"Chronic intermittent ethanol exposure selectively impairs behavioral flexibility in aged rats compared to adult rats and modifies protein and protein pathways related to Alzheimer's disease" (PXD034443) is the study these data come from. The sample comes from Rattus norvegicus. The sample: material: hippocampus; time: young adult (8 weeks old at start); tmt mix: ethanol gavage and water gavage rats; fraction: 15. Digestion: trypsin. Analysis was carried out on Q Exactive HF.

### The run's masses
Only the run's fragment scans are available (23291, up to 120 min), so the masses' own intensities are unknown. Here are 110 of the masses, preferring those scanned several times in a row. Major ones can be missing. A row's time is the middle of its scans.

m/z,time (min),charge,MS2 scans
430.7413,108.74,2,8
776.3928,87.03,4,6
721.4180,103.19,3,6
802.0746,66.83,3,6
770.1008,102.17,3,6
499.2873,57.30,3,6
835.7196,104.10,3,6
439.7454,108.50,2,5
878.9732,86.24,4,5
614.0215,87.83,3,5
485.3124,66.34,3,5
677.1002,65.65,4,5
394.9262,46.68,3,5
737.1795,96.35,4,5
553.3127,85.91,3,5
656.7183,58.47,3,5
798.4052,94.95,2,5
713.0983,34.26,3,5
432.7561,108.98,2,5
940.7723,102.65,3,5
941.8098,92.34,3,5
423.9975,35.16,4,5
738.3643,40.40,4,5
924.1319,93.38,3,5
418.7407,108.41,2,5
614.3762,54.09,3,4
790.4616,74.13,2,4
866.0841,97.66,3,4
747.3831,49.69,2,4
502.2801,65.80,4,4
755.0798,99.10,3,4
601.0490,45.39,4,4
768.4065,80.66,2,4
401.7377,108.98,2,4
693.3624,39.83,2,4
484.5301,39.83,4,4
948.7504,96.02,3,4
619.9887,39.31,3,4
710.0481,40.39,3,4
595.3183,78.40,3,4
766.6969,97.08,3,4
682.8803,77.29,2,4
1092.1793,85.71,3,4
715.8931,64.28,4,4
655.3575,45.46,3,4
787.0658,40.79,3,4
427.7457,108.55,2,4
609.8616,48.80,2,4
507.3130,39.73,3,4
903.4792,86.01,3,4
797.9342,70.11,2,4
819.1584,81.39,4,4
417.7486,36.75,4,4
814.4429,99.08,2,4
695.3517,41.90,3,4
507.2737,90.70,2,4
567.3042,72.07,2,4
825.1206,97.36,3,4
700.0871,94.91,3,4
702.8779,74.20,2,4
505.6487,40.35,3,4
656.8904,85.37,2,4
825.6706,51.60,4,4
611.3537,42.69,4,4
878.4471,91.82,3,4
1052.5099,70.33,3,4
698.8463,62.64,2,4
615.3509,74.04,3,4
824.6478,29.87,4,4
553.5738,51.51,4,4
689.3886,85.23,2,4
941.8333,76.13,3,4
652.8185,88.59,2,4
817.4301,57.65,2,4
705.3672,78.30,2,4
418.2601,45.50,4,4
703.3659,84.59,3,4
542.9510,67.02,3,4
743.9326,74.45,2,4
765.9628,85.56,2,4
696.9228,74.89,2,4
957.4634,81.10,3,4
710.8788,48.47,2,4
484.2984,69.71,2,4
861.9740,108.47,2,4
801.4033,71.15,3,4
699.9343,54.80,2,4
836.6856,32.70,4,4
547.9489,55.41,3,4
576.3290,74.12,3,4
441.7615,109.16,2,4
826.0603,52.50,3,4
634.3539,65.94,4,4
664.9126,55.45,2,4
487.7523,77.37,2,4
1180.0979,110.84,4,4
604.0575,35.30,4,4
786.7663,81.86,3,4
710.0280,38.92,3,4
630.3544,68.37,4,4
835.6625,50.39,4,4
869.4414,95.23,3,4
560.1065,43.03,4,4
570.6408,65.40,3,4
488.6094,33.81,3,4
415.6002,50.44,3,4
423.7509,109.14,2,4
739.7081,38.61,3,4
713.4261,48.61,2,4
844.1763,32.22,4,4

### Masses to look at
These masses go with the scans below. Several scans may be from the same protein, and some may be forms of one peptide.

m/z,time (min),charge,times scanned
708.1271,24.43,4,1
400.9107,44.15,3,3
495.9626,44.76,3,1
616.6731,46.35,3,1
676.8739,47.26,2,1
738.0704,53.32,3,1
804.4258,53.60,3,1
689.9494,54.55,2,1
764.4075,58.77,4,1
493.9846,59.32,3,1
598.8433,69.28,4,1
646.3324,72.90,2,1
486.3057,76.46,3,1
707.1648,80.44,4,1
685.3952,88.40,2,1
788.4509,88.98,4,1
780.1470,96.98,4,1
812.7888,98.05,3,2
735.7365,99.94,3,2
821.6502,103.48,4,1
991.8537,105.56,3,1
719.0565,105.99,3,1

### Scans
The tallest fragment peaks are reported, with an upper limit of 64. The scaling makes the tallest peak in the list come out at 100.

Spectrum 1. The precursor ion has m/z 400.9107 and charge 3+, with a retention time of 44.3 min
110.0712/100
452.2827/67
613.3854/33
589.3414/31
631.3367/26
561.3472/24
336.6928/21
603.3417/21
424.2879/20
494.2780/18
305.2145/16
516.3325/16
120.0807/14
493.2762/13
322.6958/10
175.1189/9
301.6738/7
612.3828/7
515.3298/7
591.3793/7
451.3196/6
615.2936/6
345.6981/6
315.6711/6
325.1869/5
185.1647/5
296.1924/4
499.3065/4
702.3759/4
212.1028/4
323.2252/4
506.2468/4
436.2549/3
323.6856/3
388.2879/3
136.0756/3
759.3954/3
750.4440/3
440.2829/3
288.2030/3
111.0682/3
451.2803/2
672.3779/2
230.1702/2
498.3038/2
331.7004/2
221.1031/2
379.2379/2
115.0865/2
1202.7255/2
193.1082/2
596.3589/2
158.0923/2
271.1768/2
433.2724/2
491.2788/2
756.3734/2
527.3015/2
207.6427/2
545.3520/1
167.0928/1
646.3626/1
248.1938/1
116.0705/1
Ions assigned:
175.1189: y(1)
288.2030: y(2)
515.3298: y(4)
612.3828: y(5)
452.2827: b(1)
589.3414: b(2)
158.0923: y(1)-NH3
271.1768: y(2)-NH3
498.3038: y(4)-NH3
424.2879: a(1)
561.3472: a(2)
212.1028: PN internal
325.1869: PNL internal
110.0712: imm H
120.0807: imm F
305.2145: tag ion
First choice: [+304.2071]-FHPNLLR, fairly high, 95%
Source protein: Rap guanine nucleotide exchange factor 4 (Rapgef4, D3KR63)

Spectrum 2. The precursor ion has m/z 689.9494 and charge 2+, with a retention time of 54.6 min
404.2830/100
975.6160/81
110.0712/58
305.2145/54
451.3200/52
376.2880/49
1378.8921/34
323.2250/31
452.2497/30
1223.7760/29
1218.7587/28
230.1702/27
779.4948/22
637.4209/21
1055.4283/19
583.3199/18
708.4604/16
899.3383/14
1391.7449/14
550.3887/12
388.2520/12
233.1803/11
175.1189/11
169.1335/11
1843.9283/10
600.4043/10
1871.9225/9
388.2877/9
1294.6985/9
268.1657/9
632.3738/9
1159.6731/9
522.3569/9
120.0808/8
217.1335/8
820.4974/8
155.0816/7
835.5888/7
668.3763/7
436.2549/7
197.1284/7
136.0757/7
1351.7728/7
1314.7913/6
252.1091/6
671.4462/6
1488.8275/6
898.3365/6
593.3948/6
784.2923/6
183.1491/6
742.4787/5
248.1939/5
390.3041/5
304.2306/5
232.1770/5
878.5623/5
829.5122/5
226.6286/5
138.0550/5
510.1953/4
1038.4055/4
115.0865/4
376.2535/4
Ions assigned:
451.3200: y(1)
550.3887: y(2)
637.4209: y(3)
708.4604: y(4)
779.4948: y(5)
878.5623: y(6)
975.6160: y(7)
404.2830: b(1)
600.4043: b(3)
671.4462: b(4)
742.4787: b(5)
829.5122: b(6)
376.2880: a(1)
1378.8921: parent
268.1657: PVA internal
305.2145: tag ion
First choice: [+304.2071]-VPVAASVK[+304.2071], high, 99%
Source protein: Rap guanine nucleotide exchange factor 4 (Rapgef4, D3KR63)

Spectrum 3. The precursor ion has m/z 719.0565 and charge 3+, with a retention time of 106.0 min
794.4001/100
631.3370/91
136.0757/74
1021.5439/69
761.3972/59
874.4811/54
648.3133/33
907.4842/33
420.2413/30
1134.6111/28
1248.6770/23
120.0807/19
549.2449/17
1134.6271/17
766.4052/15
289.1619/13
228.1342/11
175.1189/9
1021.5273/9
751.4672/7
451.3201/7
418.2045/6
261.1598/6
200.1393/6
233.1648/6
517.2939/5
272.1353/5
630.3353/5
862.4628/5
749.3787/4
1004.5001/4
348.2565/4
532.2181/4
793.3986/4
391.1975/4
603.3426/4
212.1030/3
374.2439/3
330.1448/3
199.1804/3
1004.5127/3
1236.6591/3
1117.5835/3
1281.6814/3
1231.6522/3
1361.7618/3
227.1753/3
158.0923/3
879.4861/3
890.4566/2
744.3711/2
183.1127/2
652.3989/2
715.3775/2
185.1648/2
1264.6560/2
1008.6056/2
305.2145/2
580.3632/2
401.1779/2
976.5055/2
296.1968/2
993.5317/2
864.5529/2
Ions assigned:
175.1189: y(1)
289.1619: y(2)
418.2045: y(3)
549.2449: y(4)
648.3133: y(5)
761.3972: y(6)
874.4811: y(7)
1021.5439: y(8)
1134.6271: y(9)
1248.6770: y(10)
1361.7618: y(11)
420.2413: b(1)
517.2939: b(2)
631.3370: b(3)
794.4001: b(4)
907.4842: b(5)
1021.5273: b(6)
1134.6111: b(7)
1281.6814: b(8)
158.0923: y(1)-NH3
272.1353: y(2)-NH3
401.1779: y(3)-NH3
532.2181: y(4)-NH3
744.3711: y(6)-NH3
1231.6522: y(10)-NH3
890.4566: b(5)-NH3
1004.5001: b(6)-NH3
1117.5835: b(7)-NH3
1264.6560: b(8)-NH3
603.3426: a(3)
766.4052: a(4)
879.4861: a(5)
993.5317: a(6)
199.1804: II-CO internal
200.1393: LN-CO internal
212.1030: PN internal
227.1753: II internal
228.1342: LN internal
233.1648: LF-CO internal
261.1598: LF internal
374.2439: LFI internal
391.1975: NYL internal
715.3775: PNYLNL internal
120.0807: imm F
136.0757: imm Y
305.2145: tag ion
First choice: [+304.2071]-DPNYLNLFIIVMENR, high, 99%
Source protein: Ubiquitin-protein ligase E3A (Ube3a, A0ABK0L068)

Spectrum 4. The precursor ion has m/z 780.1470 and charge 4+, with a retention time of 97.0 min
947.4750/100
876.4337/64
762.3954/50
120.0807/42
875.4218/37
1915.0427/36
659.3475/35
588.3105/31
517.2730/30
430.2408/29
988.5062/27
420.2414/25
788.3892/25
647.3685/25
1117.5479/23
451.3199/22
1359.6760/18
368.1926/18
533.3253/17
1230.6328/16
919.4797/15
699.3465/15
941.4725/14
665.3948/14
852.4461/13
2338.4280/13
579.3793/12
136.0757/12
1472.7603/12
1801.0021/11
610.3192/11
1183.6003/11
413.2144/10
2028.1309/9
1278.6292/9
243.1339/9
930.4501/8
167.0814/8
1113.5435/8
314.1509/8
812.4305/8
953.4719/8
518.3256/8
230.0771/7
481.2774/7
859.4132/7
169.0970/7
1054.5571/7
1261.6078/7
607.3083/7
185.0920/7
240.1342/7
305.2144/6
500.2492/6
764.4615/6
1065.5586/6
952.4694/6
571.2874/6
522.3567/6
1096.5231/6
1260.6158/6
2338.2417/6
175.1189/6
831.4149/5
Ions assigned:
175.1189: y(1)
430.2408: y(4)
517.2730: y(5)
588.3105: y(6)
659.3475: y(7)
788.3892: y(8)
875.4218: y(9)
988.5062: y(10)
1117.5479: y(11)
1230.6328: y(12)
1359.6760: y(13)
1472.7603: y(14)
420.2414: b(1)
533.3253: b(2)
647.3685: b(3)
762.3954: b(4)
876.4337: b(5)
947.4750: b(6)
1278.6292: b(9)
413.2144: y(4)-NH3
500.2492: y(5)-NH3
571.2874: y(6)-NH3
607.3083: y(12)-NH3++
859.4132: b(5)-NH3
930.4501: b(6)-NH3
1113.5435: b(8)-H2O
1260.6158: b(9)-H2O
1261.6078: b(9)-NH3
919.4797: a(6)
167.0814: PS-H2O internal
169.0970: AP internal
185.0920: PS internal
230.0771: ND internal
240.1342: PAA internal
243.1339: IE internal
368.1926: PAAQ internal
481.2774: PAAQI internal
610.3192: PAAQIE internal
120.0807: imm F
305.2144: tag ion
First choice: [+304.2071]-DLNDNAPSFPAAQIELEISEAASPGTR, high, 99%
Source protein: Protocadherin-19 (Pcdh19, A0A0G2K8I5)

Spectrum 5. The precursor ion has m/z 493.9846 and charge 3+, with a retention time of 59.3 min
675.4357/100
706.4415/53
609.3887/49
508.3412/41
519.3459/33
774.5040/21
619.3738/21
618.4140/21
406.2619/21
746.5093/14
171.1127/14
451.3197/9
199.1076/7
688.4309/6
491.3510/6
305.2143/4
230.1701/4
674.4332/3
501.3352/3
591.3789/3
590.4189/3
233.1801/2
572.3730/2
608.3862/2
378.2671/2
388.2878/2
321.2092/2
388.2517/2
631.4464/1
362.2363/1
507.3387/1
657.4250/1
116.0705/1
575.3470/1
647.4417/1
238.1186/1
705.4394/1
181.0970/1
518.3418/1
Ions assigned:
451.3197: y(1)
508.3412: y(2)
609.3887: y(3)
706.4415: y(4)
406.2619: b(1)
519.3459: b(2)
618.4140: b(3)
675.4357: b(4)
774.5040: b(5)
591.3789: y(3)-H2O
688.4309: y(4)-H2O
501.3352: b(2)-H2O
657.4250: b(4)-H2O
378.2671: a(1)
491.3510: a(2)
590.4189: a(3)
647.4417: a(4)
746.5093: a(5)
171.1127: PT-CO internal
181.0970: PT-H2O internal
199.1076: PT internal
305.2143: tag ion
First choice: [+304.2071]-TIVGVPTGK[+304.2071], high, 99%
Source protein: Zinc finger C2HC domain-containing protein 1A (Zc2hc1a, A0A8I6GA23)

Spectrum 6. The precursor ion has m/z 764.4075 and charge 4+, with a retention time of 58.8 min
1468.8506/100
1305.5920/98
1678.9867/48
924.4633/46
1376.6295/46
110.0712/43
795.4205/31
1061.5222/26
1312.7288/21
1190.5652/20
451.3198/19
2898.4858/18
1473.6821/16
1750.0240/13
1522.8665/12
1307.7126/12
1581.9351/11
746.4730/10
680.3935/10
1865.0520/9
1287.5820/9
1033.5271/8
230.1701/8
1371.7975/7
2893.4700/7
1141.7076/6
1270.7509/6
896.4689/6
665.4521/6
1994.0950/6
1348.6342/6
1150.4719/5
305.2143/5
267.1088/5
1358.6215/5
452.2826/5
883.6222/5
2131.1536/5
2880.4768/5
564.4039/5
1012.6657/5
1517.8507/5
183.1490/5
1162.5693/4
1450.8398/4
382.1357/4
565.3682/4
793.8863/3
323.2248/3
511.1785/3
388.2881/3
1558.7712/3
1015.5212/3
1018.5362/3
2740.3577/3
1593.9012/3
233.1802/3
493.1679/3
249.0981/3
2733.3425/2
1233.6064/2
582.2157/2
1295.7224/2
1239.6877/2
Ions assigned:
451.3198: y(1)
883.6222: y(2)
1012.6657: y(3)
1141.7076: y(4)
1270.7509: y(5)
1371.7975: y(6)
1468.8506: y(7)
1581.9351: y(8)
1678.9867: y(9)
1750.0240: y(10)
1865.0520: y(11)
1994.0950: y(12)
2131.1536: y(13)
452.2826: b(1)
565.3682: b(2)
680.3935: b(3)
795.4205: b(4)
924.4633: b(5)
1061.5222: b(6)
1190.5652: b(7)
1305.5920: b(8)
1376.6295: b(9)
1473.6821: b(10)
793.8863: b(11)++
1450.8398: y(7)-H2O
1287.5820: b(8)-H2O
1358.6215: b(9)-H2O
896.4689: a(5)
1033.5271: a(6)
1162.5693: a(7)
1348.6342: a(9)
249.0981: EH-H2O internal
267.1088: EH internal
382.1357: DEH internal
511.1785: DEHE internal
1018.5362: PTEEEK[+304.2071] internal
110.0712: imm H
305.2143: tag ion
First choice: [+304.2071]-FLDDEHEDAPLPTEEEK[+304.2071]K[+304.2071], high, 99%
Source protein: Rap guanine nucleotide exchange factor 4 (Rapgef4, D3KR63)

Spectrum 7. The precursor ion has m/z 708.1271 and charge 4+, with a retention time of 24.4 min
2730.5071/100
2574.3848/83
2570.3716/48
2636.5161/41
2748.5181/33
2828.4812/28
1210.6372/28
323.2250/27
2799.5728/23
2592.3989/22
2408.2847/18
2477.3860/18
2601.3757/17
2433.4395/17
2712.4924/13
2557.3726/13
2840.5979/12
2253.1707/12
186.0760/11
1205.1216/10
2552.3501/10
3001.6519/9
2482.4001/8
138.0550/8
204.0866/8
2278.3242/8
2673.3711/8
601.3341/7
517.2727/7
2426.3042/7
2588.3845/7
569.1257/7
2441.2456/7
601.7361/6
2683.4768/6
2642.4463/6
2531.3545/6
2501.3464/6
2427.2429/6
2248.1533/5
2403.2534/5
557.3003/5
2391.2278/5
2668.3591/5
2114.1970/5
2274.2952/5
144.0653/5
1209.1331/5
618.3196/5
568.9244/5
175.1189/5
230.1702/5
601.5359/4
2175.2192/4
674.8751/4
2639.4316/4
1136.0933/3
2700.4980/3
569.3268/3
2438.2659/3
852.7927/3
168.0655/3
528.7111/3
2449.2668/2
Ions assigned: no assignments
First choice: none found

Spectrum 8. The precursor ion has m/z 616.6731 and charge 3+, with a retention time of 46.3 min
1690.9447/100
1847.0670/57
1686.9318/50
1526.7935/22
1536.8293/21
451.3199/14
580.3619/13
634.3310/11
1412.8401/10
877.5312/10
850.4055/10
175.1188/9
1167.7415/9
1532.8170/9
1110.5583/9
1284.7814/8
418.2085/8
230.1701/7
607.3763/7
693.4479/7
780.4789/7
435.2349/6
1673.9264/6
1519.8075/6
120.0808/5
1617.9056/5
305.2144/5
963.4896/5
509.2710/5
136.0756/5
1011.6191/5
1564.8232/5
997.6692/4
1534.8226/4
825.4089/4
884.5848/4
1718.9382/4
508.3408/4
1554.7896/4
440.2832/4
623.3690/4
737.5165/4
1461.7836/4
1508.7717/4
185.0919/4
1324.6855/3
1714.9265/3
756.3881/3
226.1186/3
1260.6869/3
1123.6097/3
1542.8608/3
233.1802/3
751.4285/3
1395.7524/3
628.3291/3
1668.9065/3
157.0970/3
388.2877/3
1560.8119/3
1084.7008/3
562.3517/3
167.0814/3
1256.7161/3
Ions assigned:
451.3199: y(1)
580.3619: y(2)
693.4479: y(3)
780.4789: y(4)
877.5312: y(5)
628.3291: b(6)
756.3881: b(7)
562.3517: y(2)-H2O
825.4089: b(8)-H2O
305.2144: tag ion
First choice: TPSLTQQSQPSLEK[+304.2071], fairly high, 90%
Source protein: non-specific serine/threonine protein kinase (Wnk2, A0A0G2KAS8)

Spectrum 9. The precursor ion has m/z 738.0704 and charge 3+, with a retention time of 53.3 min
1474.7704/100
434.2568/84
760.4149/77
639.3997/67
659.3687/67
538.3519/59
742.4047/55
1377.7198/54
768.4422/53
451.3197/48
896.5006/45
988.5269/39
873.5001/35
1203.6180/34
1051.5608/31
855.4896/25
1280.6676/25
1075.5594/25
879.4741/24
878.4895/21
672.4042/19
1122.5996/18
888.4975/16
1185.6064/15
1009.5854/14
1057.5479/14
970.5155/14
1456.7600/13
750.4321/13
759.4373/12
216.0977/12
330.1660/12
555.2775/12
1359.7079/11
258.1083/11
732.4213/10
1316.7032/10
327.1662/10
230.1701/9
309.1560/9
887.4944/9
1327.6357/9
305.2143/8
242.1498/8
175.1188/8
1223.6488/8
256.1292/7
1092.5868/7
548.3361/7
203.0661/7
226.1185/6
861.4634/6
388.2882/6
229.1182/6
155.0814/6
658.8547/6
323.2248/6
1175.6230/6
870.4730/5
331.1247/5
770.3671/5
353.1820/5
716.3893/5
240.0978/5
Ions assigned:
451.3197: y(1)
538.3519: y(2)
639.3997: y(3)
768.4422: y(4)
896.5006: y(5)
1009.5854: y(6)
434.2568: b(1)
659.3687: b(3)
760.4149: b(4)
873.5001: b(5)
988.5269: b(6)
1075.5594: b(7)
1203.6180: b(8)
1316.7032: b(9)
750.4321: y(4)-H2O
878.4895: y(5)-H2O
879.4741: y(5)-NH3
742.4047: b(4)-H2O
855.4896: b(5)-H2O
970.5155: b(6)-H2O
1057.5479: b(7)-H2O
1185.6064: b(8)-H2O
732.4213: a(4)
1175.6230: a(8)
203.0661: DS internal
216.0977: SQ internal
226.1185: PQ internal
229.1182: LD internal
240.0978: QE-H2O internal
242.1498: QI internal
258.1083: QE internal
309.1560: PQT-H2O internal
327.1662: PQT internal
330.1660: TLD internal
331.1247: DSQ internal
555.2775: PQTLD internal
305.2143: tag ion
First choice: [+304.2071]-EPQTLDSQIQETSK[+304.2071], high, 99%
Source protein: a variant or close relative of Microtubule-associated protein 4 (Map4, Q5M7W5)

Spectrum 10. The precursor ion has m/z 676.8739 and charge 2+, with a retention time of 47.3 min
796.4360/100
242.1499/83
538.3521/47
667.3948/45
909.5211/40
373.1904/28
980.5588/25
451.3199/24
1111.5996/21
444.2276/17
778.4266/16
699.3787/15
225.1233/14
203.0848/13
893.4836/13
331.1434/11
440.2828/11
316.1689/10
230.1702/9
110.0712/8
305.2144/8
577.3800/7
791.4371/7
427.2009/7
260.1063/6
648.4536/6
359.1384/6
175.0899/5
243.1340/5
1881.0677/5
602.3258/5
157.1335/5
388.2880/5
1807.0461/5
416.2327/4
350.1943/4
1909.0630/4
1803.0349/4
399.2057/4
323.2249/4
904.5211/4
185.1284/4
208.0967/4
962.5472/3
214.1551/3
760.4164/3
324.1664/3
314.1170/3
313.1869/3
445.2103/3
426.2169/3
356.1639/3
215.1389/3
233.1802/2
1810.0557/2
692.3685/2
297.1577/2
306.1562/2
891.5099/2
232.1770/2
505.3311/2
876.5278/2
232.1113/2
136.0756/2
Ions assigned:
451.3199: y(1)
538.3521: y(2)
667.3948: y(3)
796.4360: y(4)
909.5211: y(5)
980.5588: y(6)
1111.5996: y(7)
242.1499: b(2)
373.1904: b(3)
444.2276: b(4)
778.4266: y(4)-H2O
891.5099: y(5)-H2O
962.5472: y(6)-H2O
225.1233: b(2)-NH3
356.1639: b(3)-NH3
426.2169: b(4)-H2O
427.2009: b(4)-NH3
214.1551: a(2)
416.2327: a(4)
157.1335: AI-CO internal
175.0899: MA-CO internal
185.1284: AI internal
203.0848: MA internal
215.1389: IE-CO internal
232.1113: QM-CO internal
243.1340: IE internal
260.1063: QM internal
316.1689: MAI internal
331.1434: QMA internal
445.2103: MAIE internal
305.2144: tag ion
First choice: LQMAIEESK[+304.2071], high, 99%
Source protein: Epsin-1 (Epn1, O88339)

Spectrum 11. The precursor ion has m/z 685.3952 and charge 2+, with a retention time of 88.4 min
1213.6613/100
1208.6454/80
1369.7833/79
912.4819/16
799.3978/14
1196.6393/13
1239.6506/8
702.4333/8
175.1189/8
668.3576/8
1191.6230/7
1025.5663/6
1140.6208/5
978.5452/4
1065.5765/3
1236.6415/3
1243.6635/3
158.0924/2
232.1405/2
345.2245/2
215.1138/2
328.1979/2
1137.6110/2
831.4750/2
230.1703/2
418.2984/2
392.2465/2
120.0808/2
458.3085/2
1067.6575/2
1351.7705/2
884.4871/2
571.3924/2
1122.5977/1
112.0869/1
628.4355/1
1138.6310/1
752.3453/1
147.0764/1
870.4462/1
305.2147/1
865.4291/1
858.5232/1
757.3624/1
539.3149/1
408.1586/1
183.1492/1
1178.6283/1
Ions assigned:
175.1189: y(1)
232.1405: y(2)
345.2245: y(3)
458.3085: y(4)
571.3924: y(5)
702.4333: y(6)
831.4750: y(7)
978.5452: y(8)
392.2465: b(1)
539.3149: b(2)
668.3576: b(3)
799.3978: b(4)
912.4819: b(5)
1025.5663: b(6)
158.0924: y(1)-NH3
215.1138: y(2)-NH3
328.1979: y(3)-NH3
884.4871: a(5)
1369.7833: parent
408.1586: FEM internal
112.0869: imm R-NH3
120.0808: imm F
305.2147: tag ion
First choice: [+304.2071]-SFEMLILGR, high, 99%
Source protein: Solute carrier family 2, facilitated glucose transporter member 1 (Slc2a1, P11167)

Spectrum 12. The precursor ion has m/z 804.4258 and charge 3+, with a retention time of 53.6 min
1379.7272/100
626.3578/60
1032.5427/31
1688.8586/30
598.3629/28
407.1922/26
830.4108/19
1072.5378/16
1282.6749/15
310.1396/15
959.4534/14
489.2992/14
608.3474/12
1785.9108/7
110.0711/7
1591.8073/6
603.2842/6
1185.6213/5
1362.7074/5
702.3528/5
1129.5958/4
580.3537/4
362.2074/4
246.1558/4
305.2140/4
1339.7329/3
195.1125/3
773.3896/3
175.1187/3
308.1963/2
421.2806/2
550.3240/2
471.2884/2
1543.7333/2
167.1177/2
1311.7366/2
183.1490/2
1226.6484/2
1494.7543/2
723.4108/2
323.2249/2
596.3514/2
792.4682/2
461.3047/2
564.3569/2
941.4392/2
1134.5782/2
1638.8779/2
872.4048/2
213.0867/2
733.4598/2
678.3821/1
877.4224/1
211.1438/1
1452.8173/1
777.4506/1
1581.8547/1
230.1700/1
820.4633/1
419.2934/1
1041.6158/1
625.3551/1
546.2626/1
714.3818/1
Ions assigned:
175.1187: y(1)
246.1558: y(2)
546.2626: y(5)
603.2842: y(6)
702.3528: y(7)
773.3896: y(8)
830.4108: y(9)
959.4534: y(10)
1072.5378: y(11)
1185.6213: y(12)
1282.6749: y(13)
1379.7272: y(14)
1494.7543: y(15)
1591.8073: y(16)
1688.8586: y(17)
1785.9108: y(18)
489.2992: b(2)
626.3578: b(3)
723.4108: b(4)
362.2074: b(4)++
820.4633: b(5)
1032.5427: b(7)
1129.5958: b(8)
1226.6484: b(9)
1339.7329: b(10)
1452.8173: b(11)
1581.8547: b(12)
1638.8779: b(13)
407.1922: y(9)-NH3++
941.4392: y(10)-H2O
1362.7074: y(14)-NH3
471.2884: b(2)-H2O
608.3474: b(3)-H2O
461.3047: a(2)
598.3629: a(3)
792.4682: a(5)
1311.7366: a(10)
167.1177: PP-CO internal
183.1490: PI-CO internal
195.1125: PP internal
211.1438: PI internal
213.0867: PD internal
308.1963: PPI internal
310.1396: PPD internal
421.2806: PPIL internal
550.3240: PPILE internal
110.0711: imm H
305.2140: tag ion
First choice: [+304.2071]-PSHPPPDPPILEGAVGGNEAR, high, 99%
Source protein: GTPase activating protein and VPS9 domains 1 (Gapvd1, D4A022)

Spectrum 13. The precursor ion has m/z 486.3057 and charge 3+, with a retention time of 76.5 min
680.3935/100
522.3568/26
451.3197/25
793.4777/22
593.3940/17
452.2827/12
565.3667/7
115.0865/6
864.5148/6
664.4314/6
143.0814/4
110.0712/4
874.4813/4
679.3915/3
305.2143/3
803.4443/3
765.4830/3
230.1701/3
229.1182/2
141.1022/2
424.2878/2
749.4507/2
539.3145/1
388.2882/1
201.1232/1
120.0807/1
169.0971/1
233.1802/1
Ions assigned:
451.3197: y(1)
522.3568: y(2)
593.3940: y(3)
664.4314: y(4)
452.2827: b(1)
565.3667: b(2)
680.3935: b(3)
793.4777: b(4)
864.5148: b(5)
424.2878: a(1)
765.4830: a(4)
115.0865: AA-CO internal
143.0814: AA internal
201.1232: ID-CO internal
229.1182: ID internal
120.0807: imm F
305.2143: tag ion
First choice: [+304.2071]-FIDIAAAK[+304.2071], high, 99%
Source protein: DnaJ homolog subfamily C member 3 (Dnajc3, Q9R0T3)

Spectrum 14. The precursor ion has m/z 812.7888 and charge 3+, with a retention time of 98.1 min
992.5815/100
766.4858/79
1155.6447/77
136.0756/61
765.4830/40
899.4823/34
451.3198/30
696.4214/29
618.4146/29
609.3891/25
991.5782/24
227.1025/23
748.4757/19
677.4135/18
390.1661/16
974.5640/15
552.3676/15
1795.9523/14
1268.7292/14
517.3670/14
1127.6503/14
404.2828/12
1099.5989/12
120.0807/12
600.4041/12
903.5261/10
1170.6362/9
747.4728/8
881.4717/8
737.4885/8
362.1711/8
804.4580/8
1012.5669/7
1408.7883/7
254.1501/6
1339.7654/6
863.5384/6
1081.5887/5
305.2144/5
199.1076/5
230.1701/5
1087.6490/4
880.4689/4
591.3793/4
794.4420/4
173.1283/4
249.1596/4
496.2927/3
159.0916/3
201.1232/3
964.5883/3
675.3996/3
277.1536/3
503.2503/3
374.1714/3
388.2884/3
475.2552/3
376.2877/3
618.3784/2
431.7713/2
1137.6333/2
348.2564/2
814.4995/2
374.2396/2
Ions assigned:
451.3198: y(1)
552.3676: y(2)
609.3891: y(3)
696.4214: y(4)
404.2828: b(1)
517.3670: b(2)
618.4146: b(3)
765.4830: b(4)
991.5782: b(6)
591.3793: y(3)-H2O
880.4689: y(6)-H2O
600.4041: b(3)-H2O
747.4728: b(4)-H2O
376.2877: a(1)
737.4885: a(4)
374.1714: FPE internal
390.1661: PEY internal
503.2503: PEYI internal
120.0807: imm F
136.0756: imm Y
305.2144: tag ion
First choice: [+304.2071]-VLTFPEYIASLSDSGTK[+304.2071], high, 99%
Source protein: RCG46046 (Astn1, A6ID38)

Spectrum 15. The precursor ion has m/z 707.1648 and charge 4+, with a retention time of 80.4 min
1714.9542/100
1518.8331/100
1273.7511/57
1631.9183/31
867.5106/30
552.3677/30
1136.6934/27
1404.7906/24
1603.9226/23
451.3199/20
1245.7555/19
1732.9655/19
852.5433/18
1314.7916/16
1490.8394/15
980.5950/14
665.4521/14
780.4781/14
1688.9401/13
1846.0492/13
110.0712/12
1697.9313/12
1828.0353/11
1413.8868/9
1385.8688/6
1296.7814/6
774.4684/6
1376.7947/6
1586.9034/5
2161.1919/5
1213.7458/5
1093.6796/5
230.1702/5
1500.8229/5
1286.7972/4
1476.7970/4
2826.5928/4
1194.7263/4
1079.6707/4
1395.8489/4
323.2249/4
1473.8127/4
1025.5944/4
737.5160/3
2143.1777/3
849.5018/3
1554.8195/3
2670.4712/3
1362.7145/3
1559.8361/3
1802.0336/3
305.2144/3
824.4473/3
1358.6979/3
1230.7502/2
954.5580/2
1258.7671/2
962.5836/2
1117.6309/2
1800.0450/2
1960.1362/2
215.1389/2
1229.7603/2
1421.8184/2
Ions assigned:
451.3199: y(1)
552.3677: y(2)
665.4521: y(3)
780.4781: y(4)
867.5106: y(5)
980.5950: y(6)
1093.6796: y(7)
1194.7263: y(8)
737.5160: b(1)
852.5433: b(2)
1079.6707: b(5)
1136.6934: b(6)
1273.7511: b(7)
1404.7906: b(8)
1518.8331: b(9)
1631.9183: b(10)
1732.9655: b(11)
1846.0492: b(12)
2161.1919: b(15)
849.5018: y(5)-H2O
962.5836: y(6)-H2O
1500.8229: b(9)-H2O
1714.9542: b(11)-H2O
1828.0353: b(12)-H2O
2143.1777: b(15)-H2O
1245.7555: a(7)
1376.7947: a(8)
1490.8394: a(9)
1603.9226: a(10)
215.1389: IT internal
110.0712: imm H
305.2144: tag ion
First choice: [+304.2071]-K[+304.2071]N[+0.9840]GGLGHMNITLLSDLTK[+304.2071], high, 98%
Source protein: Thioredoxin-dependent peroxide reductase, mitochondrial (Prdx3, Q9Z0V6)

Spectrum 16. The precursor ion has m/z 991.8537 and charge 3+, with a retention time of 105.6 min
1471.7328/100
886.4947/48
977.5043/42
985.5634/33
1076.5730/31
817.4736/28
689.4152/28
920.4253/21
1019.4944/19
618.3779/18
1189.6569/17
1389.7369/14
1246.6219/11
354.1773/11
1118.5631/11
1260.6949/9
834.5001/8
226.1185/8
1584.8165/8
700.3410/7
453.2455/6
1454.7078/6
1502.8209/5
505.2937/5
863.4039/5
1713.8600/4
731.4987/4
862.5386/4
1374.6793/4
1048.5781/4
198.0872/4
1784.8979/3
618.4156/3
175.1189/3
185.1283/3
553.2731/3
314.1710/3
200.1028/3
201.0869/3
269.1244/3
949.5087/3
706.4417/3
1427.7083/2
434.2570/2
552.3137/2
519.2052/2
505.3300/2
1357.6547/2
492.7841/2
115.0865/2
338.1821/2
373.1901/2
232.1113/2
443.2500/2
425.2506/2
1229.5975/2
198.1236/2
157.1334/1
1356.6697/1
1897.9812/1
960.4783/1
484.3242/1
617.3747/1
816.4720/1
Ions assigned:
175.1189: y(1)
338.1821: y(2)
553.2731: y(4)
700.3410: y(5)
863.4039: y(6)
920.4253: y(7)
1019.4944: y(8)
1118.5631: y(9)
1246.6219: y(10)
1374.6793: y(11)
1471.7328: y(12)
1584.8165: y(13)
1713.8600: y(14)
1784.8979: y(15)
1897.9812: y(16)
434.2570: b(1)
505.2937: b(2)
618.3779: b(3)
689.4152: b(4)
817.4736: b(5)
977.5043: b(6)
1076.5730: b(7)
1189.6569: b(8)
1260.6949: b(9)
1389.7369: b(10)
1502.8209: b(11)
1229.5975: y(10)-NH3
1356.6697: y(11)-H2O
1357.6547: y(11)-NH3
1454.7078: y(12)-NH3
960.4783: b(6)-NH3
949.5087: a(6)
1048.5781: a(7)
157.1334: AL-CO internal
185.1283: AL internal
198.1236: PQ-CO internal
200.1028: AQ internal
201.0869: AE internal
226.1185: PQ internal
314.1710: LAE internal
354.1773: PQQ internal
373.1901: C[+57.0215]VL internal
453.2455: PQQV internal
552.3137: PQQVV internal
First choice: [+304.2071]-EALAQC[+57.0215]VLAEIPQQVVGYFNTYR, high, 99%
Source protein: Copine 3 (Cpne3, D3ZLA3)

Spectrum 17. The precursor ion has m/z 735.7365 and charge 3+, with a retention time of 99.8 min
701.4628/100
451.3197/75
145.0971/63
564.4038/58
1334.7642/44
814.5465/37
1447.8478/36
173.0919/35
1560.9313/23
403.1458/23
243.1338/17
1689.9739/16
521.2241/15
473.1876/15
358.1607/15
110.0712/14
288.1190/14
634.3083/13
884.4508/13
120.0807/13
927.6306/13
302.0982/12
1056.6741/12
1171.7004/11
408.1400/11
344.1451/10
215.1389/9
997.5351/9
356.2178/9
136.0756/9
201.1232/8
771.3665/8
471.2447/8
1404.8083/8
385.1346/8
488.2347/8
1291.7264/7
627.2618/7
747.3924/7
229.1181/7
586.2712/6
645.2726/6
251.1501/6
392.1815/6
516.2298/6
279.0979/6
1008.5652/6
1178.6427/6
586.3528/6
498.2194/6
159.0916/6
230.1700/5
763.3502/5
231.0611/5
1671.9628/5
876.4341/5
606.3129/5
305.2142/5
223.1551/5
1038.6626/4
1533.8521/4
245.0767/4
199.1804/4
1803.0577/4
Ions assigned:
451.3197: y(1)
564.4038: y(2)
701.4628: y(3)
814.5465: y(4)
927.6306: y(5)
1056.6741: y(6)
1171.7004: y(7)
586.3528: y(7)++
1334.7642: y(8)
1447.8478: y(9)
1560.9313: y(10)
1689.9739: y(11)
1803.0577: y(12)
173.0919: b(2)
288.1190: b(3)
403.1458: b(4)
516.2298: b(5)
645.2726: b(6)
1038.6626: y(6)-H2O
1671.9628: y(11)-H2O
385.1346: b(4)-H2O
498.2194: b(5)-H2O
627.2618: b(6)-H2O
145.0971: a(2)
488.2347: a(5)
201.1232: DL-CO internal
215.1389: LE-CO internal
223.1551: LH-CO internal
229.1181: DL internal
231.0611: DD internal
243.1338: LE internal
245.0767: DE internal
251.1501: LH internal
279.0979: YD internal
302.0982: ADD internal
344.1451: DDL internal
356.2178: LEI internal
358.1607: DLE internal
392.1815: IYD internal
408.1400: YDE internal
471.2447: DLEI internal
473.1876: DDLE internal
521.2241: IYDE internal
110.0712: imm H
136.0756: imm Y
305.2142: tag ion
First choice: TADDLEIIYDELLHIK[+304.2071], high, 99%
Source protein: Rap guanine nucleotide exchange factor 4 (Rapgef4, D3KR63)

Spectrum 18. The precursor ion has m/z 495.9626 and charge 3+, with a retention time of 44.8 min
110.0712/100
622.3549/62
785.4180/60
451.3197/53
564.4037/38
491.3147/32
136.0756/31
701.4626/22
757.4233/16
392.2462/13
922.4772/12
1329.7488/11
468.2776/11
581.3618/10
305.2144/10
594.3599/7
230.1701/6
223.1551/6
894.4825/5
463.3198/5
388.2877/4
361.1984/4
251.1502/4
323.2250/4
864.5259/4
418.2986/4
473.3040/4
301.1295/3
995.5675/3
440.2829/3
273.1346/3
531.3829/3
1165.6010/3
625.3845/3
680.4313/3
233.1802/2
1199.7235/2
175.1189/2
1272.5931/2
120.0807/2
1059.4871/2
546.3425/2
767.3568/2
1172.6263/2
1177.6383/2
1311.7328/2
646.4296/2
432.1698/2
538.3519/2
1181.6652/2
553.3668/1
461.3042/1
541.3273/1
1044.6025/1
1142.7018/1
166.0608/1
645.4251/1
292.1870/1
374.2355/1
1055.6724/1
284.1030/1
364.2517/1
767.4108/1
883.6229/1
Ions assigned:
451.3197: y(1)
564.4037: y(2)
701.4626: y(3)
864.5259: y(4)
995.5675: y(5)
392.2462: b(1)
491.3147: b(2)
622.3549: b(3)
785.4180: b(4)
922.4772: b(5)
473.3040: b(2)-H2O
767.4108: b(4)-H2O
364.2517: a(1)
463.3198: a(2)
594.3599: a(3)
757.4233: a(4)
894.4825: a(5)
223.1551: HI-CO internal
251.1502: HI internal
273.1346: YH-CO internal
301.1295: YH internal
432.1698: MYH internal
110.0712: imm H
136.0756: imm Y
305.2144: tag ion
First choice: [+304.2071]-SVMYHIK[+304.2071], high, 99%
Source protein: RCG46046 (Astn1, A6ID38)

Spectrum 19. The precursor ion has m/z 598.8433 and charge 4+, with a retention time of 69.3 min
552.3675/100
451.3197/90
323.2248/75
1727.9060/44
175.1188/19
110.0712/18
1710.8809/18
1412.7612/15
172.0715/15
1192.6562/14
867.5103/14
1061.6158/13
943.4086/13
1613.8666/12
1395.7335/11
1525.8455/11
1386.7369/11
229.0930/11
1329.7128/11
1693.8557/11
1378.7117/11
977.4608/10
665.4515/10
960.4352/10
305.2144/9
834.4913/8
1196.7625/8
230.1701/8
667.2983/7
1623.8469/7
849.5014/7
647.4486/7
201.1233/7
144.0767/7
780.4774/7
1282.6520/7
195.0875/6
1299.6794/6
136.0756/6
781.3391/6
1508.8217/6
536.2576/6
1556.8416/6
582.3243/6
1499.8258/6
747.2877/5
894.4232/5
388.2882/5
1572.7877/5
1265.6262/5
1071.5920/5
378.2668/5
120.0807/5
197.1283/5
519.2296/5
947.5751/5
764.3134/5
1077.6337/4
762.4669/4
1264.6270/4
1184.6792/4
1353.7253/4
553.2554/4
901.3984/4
Compared with scan 15, this peptide measures about 433.29 Da lighter. Shared peaks include that scan's y(1), y(2), y(3), y(4) and y(5). Moved by the same mass: scan 15's b(11) to 1299.6794 (b(10) here), b(12) to 1412.7612 (b(11) here), b(15) to 1727.9060 (b(14) here).
Ions assigned:
451.3197: y(1)
552.3675: y(2)
665.4515: y(3)
780.4774: y(4)
867.5103: y(5)
1299.6794: b(10)
1412.7612: b(11)
1525.8455: b(12)
1727.9060: b(14)
762.4669: y(4)-H2O
849.5014: y(5)-H2O
1282.6520: b(10)-NH3
1395.7335: b(11)-NH3
1508.8217: b(12)-NH3
1710.8809: b(14)-NH3
195.0875: GH internal
201.1233: LS internal
110.0712: imm H
305.2144: tag ion
First choice: [+304.2071]-NGGLGHMNITLLSDLTK[+304.2071], fairly high, 90%
Source protein: Thioredoxin-dependent peroxide reductase, mitochondrial (Prdx3, Q9Z0V6)

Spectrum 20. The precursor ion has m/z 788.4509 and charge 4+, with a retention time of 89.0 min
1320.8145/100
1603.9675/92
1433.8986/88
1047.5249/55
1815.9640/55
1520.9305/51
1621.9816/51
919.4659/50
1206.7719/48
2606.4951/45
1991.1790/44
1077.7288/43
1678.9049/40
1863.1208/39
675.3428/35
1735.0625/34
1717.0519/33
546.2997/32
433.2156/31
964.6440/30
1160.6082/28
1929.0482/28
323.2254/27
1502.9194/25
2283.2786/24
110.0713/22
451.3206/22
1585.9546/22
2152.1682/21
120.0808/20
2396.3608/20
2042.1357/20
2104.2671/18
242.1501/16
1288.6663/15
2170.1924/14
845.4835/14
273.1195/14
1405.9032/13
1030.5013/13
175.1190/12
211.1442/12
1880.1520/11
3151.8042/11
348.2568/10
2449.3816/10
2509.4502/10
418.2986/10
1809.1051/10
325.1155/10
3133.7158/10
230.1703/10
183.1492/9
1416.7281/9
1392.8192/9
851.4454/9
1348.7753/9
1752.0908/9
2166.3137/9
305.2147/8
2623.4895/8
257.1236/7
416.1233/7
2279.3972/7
Ions assigned:
175.1190: y(1)
433.2156: y(4)
546.2997: y(5)
675.3428: y(6)
919.4659: y(8)
1047.5249: y(9)
1160.6082: y(10)
1288.6663: y(11)
1416.7281: y(12)
418.2986: b(1)
964.6440: b(3)
1077.7288: b(4)
1206.7719: b(5)
1320.8145: b(6)
1433.8986: b(7)
1520.9305: b(8)
1621.9816: b(9)
1735.0625: b(10)
1863.1208: b(11)
1991.1790: b(12)
2104.2671: b(13)
1030.5013: y(9)-NH3
1502.9194: b(8)-H2O
1603.9675: b(9)-H2O
1717.0519: b(10)-H2O
1405.9032: a(7)
242.1501: LQ internal
257.1236: QQ internal
305.2147: tag ion
First choice: [+304.2071]-INK[+304.2071]IENISTLQQLQMLELGSNR, high, 99%
Source protein: Protein phosphatase 1 regulatory subunit 7 (Ppp1r7, Q5HZV9)

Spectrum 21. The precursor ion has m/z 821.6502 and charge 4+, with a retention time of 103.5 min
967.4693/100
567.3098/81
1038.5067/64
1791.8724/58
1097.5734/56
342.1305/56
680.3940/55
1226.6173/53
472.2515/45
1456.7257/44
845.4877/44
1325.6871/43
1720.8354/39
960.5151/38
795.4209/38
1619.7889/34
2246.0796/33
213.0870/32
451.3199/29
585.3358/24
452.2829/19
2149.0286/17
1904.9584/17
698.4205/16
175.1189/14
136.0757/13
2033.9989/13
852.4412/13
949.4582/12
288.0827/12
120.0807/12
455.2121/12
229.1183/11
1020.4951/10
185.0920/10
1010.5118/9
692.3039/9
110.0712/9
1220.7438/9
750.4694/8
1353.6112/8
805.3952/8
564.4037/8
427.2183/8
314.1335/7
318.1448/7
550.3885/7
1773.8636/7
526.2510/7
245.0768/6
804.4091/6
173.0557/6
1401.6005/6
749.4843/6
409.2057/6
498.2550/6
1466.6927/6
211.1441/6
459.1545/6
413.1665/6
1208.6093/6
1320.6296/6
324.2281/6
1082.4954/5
Ions assigned:
175.1189: y(1)
472.2515: y(4)
585.3358: y(5)
698.4205: y(6)
845.4877: y(7)
960.5151: y(8)
1097.5734: y(9)
1226.6173: y(10)
1325.6871: y(11)
1456.7257: y(12)
1619.7889: y(13)
1720.8354: y(14)
1791.8724: y(15)
1904.9584: y(16)
2033.9989: y(17)
2149.0286: y(18)
2246.0796: y(19)
452.2829: b(1)
567.3098: b(2)
680.3940: b(3)
795.4209: b(4)
852.4412: b(5)
967.4693: b(6)
1038.5067: b(7)
1208.6093: y(10)-H2O
1773.8636: y(15)-H2O
949.4582: b(6)-H2O
1020.4951: b(7)-H2O
1010.5118: a(7)
173.0557: DG internal
185.0920: PD-CO internal
211.1441: LP internal
213.0870: PD internal
229.1183: DL internal
245.0768: DE internal
288.0827: DGD internal
324.2281: ILP internal
342.1305: PDE internal
413.1665: APDE internal
455.2121: PDEI internal
526.2510: PDEIA internal
110.0712: imm H
120.0807: imm F
136.0757: imm Y
First choice: [+304.2071]-FDLDGDAPDEIATYMVEHDFILPAER, high, 99%
Source protein: non-specific serine/threonine protein kinase (Wnk2, A0A0G2KAS8)

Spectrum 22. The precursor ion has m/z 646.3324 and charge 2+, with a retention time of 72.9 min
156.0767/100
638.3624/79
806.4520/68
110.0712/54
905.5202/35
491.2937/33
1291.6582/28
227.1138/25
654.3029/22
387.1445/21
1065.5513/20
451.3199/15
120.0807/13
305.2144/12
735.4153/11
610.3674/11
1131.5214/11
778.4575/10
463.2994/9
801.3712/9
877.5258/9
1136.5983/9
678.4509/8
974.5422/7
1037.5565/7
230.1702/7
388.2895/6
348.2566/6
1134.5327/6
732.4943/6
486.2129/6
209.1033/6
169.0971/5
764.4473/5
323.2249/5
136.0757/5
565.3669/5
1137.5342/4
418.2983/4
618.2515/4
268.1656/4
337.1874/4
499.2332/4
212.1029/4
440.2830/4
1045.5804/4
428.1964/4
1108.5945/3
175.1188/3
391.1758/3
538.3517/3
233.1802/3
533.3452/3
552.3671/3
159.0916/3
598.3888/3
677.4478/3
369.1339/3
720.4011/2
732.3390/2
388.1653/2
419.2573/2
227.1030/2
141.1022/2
Ions assigned:
156.0767: y(1)
227.1138: y(2)
387.1445: y(3)
486.2129: y(4)
654.3029: y(6)
801.3712: y(7)
491.2937: b(1)
638.3624: b(2)
735.4153: b(3)
806.4520: b(4)
905.5202: b(5)
1065.5513: b(6)
1136.5983: b(7)
209.1033: y(2)-H2O
369.1339: y(3)-H2O
463.2994: a(1)
610.3674: a(2)
778.4575: a(4)
877.5258: a(5)
1037.5565: a(6)
1108.5945: a(7)
1291.6582: parent
141.1022: PA-CO internal
169.0971: PA internal
268.1656: PAV internal
428.1964: PAVC[+57.0215] internal
499.2332: PAVC[+57.0215]A internal
110.0712: imm H
120.0807: imm F
159.0916: imm W
305.2144: tag ion
First choice: [+304.2071]-WFPAVC[+57.0215]AH, high, 99%
Source protein: Double-stranded RNA-specific adenosine deaminase (Adar, P55266)

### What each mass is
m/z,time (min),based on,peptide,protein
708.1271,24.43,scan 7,no label,-
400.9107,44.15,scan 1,[+304.2071]-FHPNLLR,Rapgef4
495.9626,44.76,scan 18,[+304.2071]-SVMYHIK[+304.2071],Astn1
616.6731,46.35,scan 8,TPSLTQQSQPSLEK[+304.2071],Wnk2
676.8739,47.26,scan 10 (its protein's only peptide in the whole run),LQMAIEESK[+304.2071],Epn1 (rests on one peptide)
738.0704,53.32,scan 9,[+304.2071]-EPQTLDSQIQETSK[+304.2071],a variant or close relative of Map4
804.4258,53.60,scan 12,[+304.2071]-PSHPPPDPPILEGAVGGNEAR,Gapvd1
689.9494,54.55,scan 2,[+304.2071]-VPVAASVK[+304.2071],Rapgef4
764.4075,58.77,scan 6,[+304.2071]-FLDDEHEDAPLPTEEEK[+304.2071]K[+304.2071],Rapgef4
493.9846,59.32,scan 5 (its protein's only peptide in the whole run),[+304.2071]-TIVGVPTGK[+304.2071],Zc2hc1a (rests on one peptide)
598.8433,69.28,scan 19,[+304.2071]-NGGLGHMNITLLSDLTK[+304.2071],Prdx3
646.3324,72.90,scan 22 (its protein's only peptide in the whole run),[+304.2071]-WFPAVC[+57.0215]AH,Adar (rests on one peptide)
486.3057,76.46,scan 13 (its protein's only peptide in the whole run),[+304.2071]-FIDIAAAK[+304.2071],Dnajc3 (rests on one peptide)
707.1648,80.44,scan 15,[+304.2071]-K[+304.2071]N[+0.9840]GGLGHMNITLLSDLTK[+304.2071],Prdx3
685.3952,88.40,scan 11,[+304.2071]-SFEMLILGR,Slc2a1
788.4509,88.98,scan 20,[+304.2071]-INK[+304.2071]IENISTLQQLQMLELGSNR,Ppp1r7
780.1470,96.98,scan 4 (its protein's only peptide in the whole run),[+304.2071]-DLNDNAPSFPAAQIELEISEAASPGTR,Pcdh19 (rests on one peptide)
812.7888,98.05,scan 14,[+304.2071]-VLTFPEYIASLSDSGTK[+304.2071],Astn1
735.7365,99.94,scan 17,TADDLEIIYDELLHIK[+304.2071],Rapgef4
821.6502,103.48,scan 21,[+304.2071]-FDLDGDAPDEIATYMVEHDFILPAER,Wnk2
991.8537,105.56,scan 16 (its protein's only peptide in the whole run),[+304.2071]-EALAQC[+57.0215]VLAEIPQQVVGYFNTYR,Cpne3 (rests on one peptide)
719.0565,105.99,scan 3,[+304.2071]-DPNYLNLFIIVMENR,Ube3a

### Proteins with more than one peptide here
- Scans 1, 2, 6 and 17: 4 peptides of Rap guanine nucleotide exchange factor 4 (Rapgef4, D3KR63). These scans cover residues 47-53, 289-306, 340-355 and 686-693 of its 1011 residues.
- Scans 8 and 21: 2 peptides of non-specific serine/threonine protein kinase (Wnk2, A0A0G2KAS8). These scans cover residues 1170-1195 and 1560-1573 of its 2153 residues.
- Scans 14 and 18: 2 peptides of RCG46046 (Astn1, A6ID38). These scans cover residues 821-827 and 915-931 of its 1302 residues.
- Scans 15 and 19: 2 peptides of Thioredoxin-dependent peroxide reductase, mitochondrial (Prdx3, Q9Z0V6). These scans cover residues 150-167 of its 257 residues.